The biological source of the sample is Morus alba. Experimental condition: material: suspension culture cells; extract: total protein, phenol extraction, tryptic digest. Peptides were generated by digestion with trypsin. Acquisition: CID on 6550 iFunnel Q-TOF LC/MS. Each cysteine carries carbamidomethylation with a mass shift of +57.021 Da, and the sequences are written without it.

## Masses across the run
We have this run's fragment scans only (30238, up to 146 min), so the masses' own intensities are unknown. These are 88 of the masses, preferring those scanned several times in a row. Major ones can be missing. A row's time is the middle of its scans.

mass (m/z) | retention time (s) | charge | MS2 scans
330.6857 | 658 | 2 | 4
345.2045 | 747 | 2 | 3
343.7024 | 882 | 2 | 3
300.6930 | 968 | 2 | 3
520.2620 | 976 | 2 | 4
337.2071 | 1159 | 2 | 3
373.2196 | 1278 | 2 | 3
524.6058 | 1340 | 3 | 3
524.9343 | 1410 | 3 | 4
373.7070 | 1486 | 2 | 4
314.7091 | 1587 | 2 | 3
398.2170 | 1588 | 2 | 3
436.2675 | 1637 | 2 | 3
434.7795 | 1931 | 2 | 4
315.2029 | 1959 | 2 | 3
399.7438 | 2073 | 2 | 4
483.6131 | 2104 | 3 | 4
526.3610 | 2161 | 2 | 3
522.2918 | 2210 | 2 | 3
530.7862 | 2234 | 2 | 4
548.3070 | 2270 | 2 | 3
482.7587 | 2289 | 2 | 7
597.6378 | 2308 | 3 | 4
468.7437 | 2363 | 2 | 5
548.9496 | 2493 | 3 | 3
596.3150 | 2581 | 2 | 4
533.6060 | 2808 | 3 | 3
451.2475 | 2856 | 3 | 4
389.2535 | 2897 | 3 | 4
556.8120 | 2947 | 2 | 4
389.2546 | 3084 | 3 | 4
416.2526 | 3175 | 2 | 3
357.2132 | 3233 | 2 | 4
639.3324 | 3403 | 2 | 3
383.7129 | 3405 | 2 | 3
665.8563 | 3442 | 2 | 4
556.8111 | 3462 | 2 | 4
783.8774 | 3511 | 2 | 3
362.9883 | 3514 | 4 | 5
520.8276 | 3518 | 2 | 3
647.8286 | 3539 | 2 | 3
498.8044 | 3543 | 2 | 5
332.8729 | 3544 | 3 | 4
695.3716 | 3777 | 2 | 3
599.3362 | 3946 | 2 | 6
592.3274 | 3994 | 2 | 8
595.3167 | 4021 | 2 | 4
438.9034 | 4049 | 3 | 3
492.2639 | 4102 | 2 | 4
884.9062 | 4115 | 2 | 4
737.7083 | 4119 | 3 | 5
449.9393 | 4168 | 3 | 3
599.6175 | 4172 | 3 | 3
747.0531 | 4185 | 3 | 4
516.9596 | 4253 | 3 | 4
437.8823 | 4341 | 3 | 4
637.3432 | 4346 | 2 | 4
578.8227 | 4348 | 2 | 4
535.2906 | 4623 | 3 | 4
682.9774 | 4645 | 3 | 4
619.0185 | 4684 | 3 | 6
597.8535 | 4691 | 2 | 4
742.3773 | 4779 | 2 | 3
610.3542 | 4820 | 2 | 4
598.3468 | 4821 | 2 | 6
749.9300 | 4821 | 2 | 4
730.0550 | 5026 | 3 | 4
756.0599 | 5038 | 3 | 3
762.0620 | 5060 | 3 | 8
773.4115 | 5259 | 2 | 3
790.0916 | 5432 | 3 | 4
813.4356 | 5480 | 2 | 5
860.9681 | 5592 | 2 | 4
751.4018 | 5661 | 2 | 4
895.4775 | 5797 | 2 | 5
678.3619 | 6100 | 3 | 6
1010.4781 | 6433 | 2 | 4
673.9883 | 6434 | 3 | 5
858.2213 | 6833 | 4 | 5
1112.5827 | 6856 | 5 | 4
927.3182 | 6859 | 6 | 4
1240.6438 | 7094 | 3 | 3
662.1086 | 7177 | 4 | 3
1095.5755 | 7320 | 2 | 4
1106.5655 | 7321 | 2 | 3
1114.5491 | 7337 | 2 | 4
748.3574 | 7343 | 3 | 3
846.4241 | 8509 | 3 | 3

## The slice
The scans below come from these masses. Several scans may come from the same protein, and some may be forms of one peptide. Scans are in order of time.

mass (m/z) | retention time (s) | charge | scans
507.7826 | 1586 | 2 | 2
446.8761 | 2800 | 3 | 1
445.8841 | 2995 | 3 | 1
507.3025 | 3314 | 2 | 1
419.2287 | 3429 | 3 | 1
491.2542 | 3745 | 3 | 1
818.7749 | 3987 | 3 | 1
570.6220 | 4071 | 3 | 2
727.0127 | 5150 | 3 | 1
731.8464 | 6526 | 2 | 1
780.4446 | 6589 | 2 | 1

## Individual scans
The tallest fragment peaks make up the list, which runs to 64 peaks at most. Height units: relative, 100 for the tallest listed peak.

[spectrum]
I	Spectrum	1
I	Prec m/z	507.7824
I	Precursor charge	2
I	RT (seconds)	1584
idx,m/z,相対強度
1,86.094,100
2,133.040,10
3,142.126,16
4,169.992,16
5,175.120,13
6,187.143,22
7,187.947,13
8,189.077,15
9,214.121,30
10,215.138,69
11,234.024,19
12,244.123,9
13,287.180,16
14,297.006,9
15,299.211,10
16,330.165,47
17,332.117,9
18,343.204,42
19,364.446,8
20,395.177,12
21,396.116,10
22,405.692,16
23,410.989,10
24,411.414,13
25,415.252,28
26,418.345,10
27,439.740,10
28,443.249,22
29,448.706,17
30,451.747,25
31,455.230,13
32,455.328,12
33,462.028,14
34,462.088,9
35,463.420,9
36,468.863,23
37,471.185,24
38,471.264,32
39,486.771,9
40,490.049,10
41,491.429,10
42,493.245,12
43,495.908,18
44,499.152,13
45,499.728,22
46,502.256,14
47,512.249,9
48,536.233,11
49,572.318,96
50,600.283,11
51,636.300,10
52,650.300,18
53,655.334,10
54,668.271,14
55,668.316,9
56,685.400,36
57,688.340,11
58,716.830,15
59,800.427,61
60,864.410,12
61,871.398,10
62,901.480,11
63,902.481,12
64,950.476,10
Marked peaks:
86.094: Imm-L/I
175.120: y1
187.143: a2
215.138: b2
330.165: b3
343.204: y3
415.252: a4
443.249: b4
471.264: y4
572.318: y5
655.334: b6-NH3
685.400: y6
800.427: y7
901.480: y8
902.481: y8 isotope
Candidate: ITDITQPAR
Certainty: 0.99
From: dihydropyrimidine dehydrogenase (NADP(+)) (L484_019329, W9RAZ6, Morus notabilis)

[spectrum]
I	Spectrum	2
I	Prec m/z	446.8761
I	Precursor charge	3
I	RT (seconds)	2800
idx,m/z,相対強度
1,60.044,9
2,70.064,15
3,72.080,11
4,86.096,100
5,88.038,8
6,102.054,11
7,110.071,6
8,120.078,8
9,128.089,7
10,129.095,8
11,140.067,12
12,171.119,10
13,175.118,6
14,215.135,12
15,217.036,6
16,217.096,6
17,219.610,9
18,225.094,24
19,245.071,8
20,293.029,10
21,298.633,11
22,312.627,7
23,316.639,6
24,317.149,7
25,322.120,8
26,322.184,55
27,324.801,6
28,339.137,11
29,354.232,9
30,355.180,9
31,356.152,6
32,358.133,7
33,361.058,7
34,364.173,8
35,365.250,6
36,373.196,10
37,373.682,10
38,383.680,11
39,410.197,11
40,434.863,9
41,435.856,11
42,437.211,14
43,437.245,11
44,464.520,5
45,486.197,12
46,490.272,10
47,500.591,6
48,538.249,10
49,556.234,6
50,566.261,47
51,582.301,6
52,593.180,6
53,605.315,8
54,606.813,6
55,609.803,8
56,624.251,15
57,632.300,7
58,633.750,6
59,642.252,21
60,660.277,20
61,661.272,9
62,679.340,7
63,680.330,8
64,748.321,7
Marked peaks:
60.044: a1
86.096: Imm-L/I
88.038: Imm-D
102.054: Imm-E
110.071: Imm-H
120.078: Imm-F
175.118: y1
225.094: b2
322.120: b3-NH3
322.184: y2
339.137: b3
437.211: y3
566.261: y4
642.252: b6-H2O
660.277: b6
679.340: y5
Candidate: SHNFSSIEDFR
Certainty: 0.99
From: dihydropyrimidine dehydrogenase (NADP(+)) (L484_019329, W9RAZ6, Morus notabilis)

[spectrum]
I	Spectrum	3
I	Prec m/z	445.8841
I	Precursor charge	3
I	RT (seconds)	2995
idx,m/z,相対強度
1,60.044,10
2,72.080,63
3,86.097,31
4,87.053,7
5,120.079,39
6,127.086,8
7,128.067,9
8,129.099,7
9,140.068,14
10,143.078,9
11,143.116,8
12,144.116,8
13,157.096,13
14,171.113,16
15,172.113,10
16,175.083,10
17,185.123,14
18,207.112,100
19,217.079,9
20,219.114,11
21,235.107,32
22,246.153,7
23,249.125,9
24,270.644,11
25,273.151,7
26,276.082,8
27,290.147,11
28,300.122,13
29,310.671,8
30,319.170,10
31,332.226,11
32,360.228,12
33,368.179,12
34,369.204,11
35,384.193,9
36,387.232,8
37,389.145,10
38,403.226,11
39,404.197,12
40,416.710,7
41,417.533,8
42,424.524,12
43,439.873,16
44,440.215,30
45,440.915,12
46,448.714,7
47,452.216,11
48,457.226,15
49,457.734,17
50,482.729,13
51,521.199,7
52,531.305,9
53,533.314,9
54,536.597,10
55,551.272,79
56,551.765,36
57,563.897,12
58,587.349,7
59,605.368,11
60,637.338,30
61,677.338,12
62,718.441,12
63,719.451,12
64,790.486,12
Marked peaks: nothing assigned
Candidate: unidentified

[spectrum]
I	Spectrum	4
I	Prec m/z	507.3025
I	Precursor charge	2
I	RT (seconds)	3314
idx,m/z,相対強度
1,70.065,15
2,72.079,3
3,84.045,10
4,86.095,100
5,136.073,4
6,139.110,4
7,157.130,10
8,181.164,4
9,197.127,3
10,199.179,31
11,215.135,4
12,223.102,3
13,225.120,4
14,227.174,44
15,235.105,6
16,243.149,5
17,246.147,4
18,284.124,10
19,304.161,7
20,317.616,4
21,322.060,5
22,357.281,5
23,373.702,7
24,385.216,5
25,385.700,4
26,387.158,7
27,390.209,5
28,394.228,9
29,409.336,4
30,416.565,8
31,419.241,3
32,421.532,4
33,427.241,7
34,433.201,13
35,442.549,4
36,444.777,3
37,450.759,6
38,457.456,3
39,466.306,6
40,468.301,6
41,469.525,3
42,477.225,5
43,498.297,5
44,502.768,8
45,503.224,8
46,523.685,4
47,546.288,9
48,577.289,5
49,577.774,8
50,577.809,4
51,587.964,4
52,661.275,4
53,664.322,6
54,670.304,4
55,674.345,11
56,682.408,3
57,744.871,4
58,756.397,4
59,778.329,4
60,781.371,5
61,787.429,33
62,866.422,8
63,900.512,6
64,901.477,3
Marked peaks:
84.045: Imm-E-H2O
86.095: Imm-L/I
199.179: a2
227.174: b2
304.161: y2
385.216: y6-H2O(2+)
385.700: y6-NH3(2+)
433.201: y3
450.759: y7(2+)
498.297: prec-H2O(2+)
546.288: y4
674.345: y5
787.429: y6
900.512: y7
Candidate: ILLQIEER
Certainty: 0.99
From: Nuclear pore complex protein NUP58 (L484_020279, W9R2Y6, Morus notabilis)

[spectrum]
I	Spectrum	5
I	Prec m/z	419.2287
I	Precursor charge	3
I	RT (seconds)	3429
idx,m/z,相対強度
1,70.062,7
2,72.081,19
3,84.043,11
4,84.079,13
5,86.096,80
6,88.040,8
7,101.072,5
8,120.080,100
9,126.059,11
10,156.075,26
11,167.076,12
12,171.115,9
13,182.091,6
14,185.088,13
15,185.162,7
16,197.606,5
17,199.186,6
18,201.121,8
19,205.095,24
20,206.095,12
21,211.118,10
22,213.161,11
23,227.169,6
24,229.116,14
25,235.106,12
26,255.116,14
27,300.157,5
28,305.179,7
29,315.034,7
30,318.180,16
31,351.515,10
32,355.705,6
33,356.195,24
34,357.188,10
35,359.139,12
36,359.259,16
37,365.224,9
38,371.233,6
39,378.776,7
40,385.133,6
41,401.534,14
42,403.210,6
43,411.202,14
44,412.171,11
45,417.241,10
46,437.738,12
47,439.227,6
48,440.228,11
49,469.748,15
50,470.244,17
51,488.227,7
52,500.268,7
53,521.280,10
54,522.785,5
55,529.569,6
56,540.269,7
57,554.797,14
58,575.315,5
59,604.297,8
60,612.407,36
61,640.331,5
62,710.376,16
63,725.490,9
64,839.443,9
Marked peaks: nothing assigned
Candidate: no confident match

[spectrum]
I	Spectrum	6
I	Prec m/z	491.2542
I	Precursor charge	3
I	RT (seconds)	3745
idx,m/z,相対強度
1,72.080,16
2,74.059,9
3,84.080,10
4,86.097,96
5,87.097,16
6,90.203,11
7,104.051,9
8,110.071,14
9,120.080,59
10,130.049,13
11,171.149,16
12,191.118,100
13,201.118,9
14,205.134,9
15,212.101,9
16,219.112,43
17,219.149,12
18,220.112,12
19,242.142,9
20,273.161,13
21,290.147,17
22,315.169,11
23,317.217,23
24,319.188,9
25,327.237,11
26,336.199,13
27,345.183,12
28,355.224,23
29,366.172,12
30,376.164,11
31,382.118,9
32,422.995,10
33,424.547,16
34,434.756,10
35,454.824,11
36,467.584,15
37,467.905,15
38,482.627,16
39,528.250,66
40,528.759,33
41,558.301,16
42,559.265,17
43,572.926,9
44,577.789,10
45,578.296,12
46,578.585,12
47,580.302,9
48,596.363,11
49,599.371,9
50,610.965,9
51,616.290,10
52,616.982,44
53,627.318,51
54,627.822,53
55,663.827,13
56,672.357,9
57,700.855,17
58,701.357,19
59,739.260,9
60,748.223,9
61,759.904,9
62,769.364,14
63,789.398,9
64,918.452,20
Marked peaks:
72.080: Imm-V
84.080: Imm-K-NH3
86.097: Imm-L/I
110.071: Imm-H
120.080: Imm-F
191.118: a2
219.112: b2
317.217: y3
528.250: y9(2+)
577.789: y10(2+)
627.318: y11(2+)
627.822: y11(2+) isotope
700.855: y12(2+)
701.357: y12(2+) isotope
789.398: y7
918.452: y8
Candidate: AFVVHELEDDLGK
Certainty: 0.99
From: superoxide dismutase (L484_011779, W9SBU2, Morus notabilis)

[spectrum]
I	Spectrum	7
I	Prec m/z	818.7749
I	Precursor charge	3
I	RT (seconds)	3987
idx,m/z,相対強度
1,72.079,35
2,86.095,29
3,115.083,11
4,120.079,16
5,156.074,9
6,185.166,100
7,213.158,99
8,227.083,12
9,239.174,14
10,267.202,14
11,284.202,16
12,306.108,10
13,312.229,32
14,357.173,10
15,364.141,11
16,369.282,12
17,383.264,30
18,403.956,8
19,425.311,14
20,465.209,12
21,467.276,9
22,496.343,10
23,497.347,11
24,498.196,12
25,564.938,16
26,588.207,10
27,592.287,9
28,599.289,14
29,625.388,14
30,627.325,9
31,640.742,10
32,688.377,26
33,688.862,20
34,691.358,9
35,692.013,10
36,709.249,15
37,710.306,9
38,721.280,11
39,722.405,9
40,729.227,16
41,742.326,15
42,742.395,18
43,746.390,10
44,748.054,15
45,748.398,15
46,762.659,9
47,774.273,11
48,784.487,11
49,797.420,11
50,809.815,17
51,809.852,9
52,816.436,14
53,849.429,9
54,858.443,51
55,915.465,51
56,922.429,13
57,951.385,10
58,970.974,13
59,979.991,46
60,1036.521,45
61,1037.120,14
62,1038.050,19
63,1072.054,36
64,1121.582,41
Marked peaks:
72.079: Imm-V
86.095: Imm-L/I
185.166: a2
213.158: b2
312.229: b3
357.173: IEN internal
383.264: b4
496.343: b5
625.388: b6
688.377: y12(2+)
722.405: b7-NH3
748.054: y20(3+)
849.429: y15-H2O(2+)
858.443: y15(2+)
915.465: y16(2+)
970.974: y17-H2O(2+)
979.991: y17(2+)
1036.521: y18(2+)
1072.054: y19(2+)
1121.582: y20(2+)
Candidate: VIVAIENPQDITVQSARPYGQR
Certainty: 0.90
From: Small ribosomal subunit protein uS2 (L484_003583, W9RF52, Morus notabilis)

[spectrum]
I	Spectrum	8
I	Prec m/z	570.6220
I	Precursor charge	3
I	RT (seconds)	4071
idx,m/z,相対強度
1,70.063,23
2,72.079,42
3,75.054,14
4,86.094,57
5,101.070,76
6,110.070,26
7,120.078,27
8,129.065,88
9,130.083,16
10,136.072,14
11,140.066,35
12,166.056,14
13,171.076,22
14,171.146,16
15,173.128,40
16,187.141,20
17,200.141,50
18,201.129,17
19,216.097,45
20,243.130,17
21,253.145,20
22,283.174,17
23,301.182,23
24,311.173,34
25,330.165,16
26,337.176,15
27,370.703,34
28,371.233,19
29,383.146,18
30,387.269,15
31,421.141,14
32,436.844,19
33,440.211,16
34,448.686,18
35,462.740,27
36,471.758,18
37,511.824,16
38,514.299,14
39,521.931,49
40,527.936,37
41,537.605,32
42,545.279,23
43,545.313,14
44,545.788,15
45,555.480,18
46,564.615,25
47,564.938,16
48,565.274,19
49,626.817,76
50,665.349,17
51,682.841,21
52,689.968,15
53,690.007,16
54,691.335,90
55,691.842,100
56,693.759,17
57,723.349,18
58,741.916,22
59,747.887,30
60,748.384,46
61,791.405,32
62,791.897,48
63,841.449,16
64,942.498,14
Marked peaks:
72.079: Imm-V
86.094: Imm-L/I
101.070: a2
110.070: Imm-H
120.078: Imm-F
129.065: b2
136.072: Imm-Y
216.097: b3
243.130: LE internal
311.173: b4-H2O
330.165: SLE internal
370.703: y6(2+)
387.269: y3
440.211: b5-H2O
462.740: y8-H2O(2+)
471.758: y8(2+)
527.936: y13(3+)
545.279: y9(2+)
564.615: prec-H2O(3+)
564.938: prec-NH3(3+)
565.274: prec-NH3(3+) isotope
626.817: y10(2+)
691.335: y11(2+)
691.842: y11(2+) isotope
747.887: y12(2+)
748.384: y12(2+) isotope
791.405: y13(2+)
841.449: y7
942.498: y8
Candidate: GASLEYFTTHTDLVR
Certainty: 0.99
From: dihydropyrimidine dehydrogenase (NADP(+)) (L484_019329, W9RAZ6, Morus notabilis)

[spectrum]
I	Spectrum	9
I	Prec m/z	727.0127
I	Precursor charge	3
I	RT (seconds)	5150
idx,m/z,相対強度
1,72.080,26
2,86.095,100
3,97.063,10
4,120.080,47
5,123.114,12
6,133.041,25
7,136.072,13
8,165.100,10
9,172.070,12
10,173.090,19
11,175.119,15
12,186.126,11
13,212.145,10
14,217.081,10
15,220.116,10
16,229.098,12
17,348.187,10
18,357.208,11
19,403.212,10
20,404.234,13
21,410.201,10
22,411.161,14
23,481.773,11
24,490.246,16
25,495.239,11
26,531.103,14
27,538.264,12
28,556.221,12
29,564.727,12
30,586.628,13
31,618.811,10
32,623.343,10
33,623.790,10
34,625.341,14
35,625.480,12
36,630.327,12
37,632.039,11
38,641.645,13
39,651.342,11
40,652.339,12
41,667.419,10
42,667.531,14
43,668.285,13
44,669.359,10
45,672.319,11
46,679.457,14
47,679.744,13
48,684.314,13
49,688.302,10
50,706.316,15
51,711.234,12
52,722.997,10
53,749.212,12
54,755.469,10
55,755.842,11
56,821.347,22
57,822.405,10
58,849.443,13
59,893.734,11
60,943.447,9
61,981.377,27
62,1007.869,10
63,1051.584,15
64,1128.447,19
Marked peaks:
86.095: Imm-L/I
120.080: Imm-F
172.070: GN internal
173.090: a2
175.119: y1
217.081: DT internal
403.212: y3
490.246: y4
538.264: b6-H2O
556.221: y9-NH3(2+)
564.727: y9(2+)
651.342: b7-H2O
652.339: b7-NH3
669.359: b7
688.302: y6-H2O
706.316: y6
755.842: y13(2+)
821.347: y7
849.443: b9-H2O
981.377: y8
1051.584: b11
1128.447: y9
Candidate: EAALGNIPTIAFCDTDSPMR
Certainty: 0.90
From: Small ribosomal subunit protein uS2 (L484_003583, W9RF52, Morus notabilis)

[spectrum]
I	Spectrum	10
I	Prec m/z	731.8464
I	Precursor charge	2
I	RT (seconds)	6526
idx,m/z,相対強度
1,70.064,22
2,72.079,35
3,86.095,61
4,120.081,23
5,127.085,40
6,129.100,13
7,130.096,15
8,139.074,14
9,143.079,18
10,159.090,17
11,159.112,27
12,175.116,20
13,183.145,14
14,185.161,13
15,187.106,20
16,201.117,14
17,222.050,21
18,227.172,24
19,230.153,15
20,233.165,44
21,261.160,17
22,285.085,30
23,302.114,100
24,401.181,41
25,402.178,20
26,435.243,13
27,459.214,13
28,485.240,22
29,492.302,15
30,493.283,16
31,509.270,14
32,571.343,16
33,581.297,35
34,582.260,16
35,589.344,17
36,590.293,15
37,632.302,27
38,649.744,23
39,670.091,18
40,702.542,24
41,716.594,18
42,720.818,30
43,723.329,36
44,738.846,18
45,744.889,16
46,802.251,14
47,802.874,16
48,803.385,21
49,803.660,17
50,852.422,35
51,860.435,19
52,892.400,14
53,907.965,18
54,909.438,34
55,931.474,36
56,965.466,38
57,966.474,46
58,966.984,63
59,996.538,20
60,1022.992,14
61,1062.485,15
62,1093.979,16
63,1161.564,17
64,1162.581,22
Marked peaks:
72.079: Imm-V
86.095: Imm-L/I
120.081: Imm-F
159.090: Imm-W
175.116: y1
302.114: b2
401.181: b3
581.297: y9(2+)
723.329: prec-NH3(2+)
860.435: y6
931.474: y7
1161.564: y9
Candidate: WDVMADLFFYR
Certainty: 0.98
From: Small ribosomal subunit protein uS2 (L484_003583, W9RF52, Morus notabilis)

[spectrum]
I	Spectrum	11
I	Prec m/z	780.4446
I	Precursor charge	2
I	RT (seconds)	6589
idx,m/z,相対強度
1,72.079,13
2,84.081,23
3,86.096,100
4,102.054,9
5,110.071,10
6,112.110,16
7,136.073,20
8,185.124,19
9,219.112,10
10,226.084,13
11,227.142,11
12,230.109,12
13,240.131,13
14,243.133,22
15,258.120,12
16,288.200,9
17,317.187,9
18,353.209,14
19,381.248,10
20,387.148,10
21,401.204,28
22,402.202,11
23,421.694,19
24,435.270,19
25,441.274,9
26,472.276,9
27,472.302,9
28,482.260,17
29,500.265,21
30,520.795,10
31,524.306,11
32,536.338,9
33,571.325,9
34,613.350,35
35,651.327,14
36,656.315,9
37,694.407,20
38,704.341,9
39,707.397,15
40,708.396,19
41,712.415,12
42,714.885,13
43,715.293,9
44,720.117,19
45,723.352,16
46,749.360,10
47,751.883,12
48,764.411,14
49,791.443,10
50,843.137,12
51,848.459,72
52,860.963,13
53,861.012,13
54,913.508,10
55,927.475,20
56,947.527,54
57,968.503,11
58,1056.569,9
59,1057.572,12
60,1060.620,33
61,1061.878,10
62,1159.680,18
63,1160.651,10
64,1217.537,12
Marked peaks:
72.079: Imm-V
86.096: Imm-L/I
102.054: Imm-E
243.133: LE internal
288.200: y2
401.204: b4
435.270: y3
472.276: a5
482.260: b5-H2O
500.265: b5
613.350: b6
694.407: b7-H2O
712.415: b7
791.443: y6
848.459: y7
947.527: y8
1060.620: y9
1159.680: y10
Candidate: ASLEVLVGDLQFLR
Certainty: 0.99
From: Prefoldin subunit 3 (L484_002785, W9RUV8, Morus notabilis)

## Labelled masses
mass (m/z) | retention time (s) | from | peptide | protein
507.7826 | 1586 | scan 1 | ITDITQPAR | dihydropyrimidine dehydrogenase (NADP(+)) (W9RAZ6)
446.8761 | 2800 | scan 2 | SHNFSSIEDFR | dihydropyrimidine dehydrogenase (NADP(+)) (W9RAZ6)
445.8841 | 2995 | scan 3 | unknown | -
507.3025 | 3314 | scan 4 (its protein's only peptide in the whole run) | ILLQIEER | Nuclear pore complex protein NUP58 (W9R2Y6) (rests on one peptide)
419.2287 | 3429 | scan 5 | unknown | -
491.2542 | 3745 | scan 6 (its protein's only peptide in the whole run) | AFVVHELEDDLGK | superoxide dismutase (W9SBU2) (rests on one peptide)
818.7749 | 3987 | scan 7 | VIVAIENPQDITVQSARPYGQR | Small ribosomal subunit protein uS2 (W9RF52)
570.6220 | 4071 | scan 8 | GASLEYFTTHTDLVR | dihydropyrimidine dehydrogenase (NADP(+)) (W9RAZ6)
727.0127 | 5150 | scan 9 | EAALGNIPTIAFCDTDSPMR | Small ribosomal subunit protein uS2 (W9RF52)
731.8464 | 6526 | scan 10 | WDVMADLFFYR | Small ribosomal subunit protein uS2 (W9RF52)
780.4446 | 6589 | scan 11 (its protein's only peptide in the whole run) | ASLEVLVGDLQFLR | Prefoldin subunit 3 (W9RUV8) (rests on one peptide)

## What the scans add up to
- Scans 1, 2 and 8: 3 peptides of dihydropyrimidine dehydrogenase (NADP(+)) (L484_019329, W9RAZ6, Morus notabilis). These scans cover residues 230-238 and 361-386 of its 423 residues.
- Scans 7, 9 and 10: 3 peptides of Small ribosomal subunit protein uS2 (L484_003583, W9RF52, Morus notabilis). These scans cover residues 69-90, 141-160 and 200-210 of its 308 residues.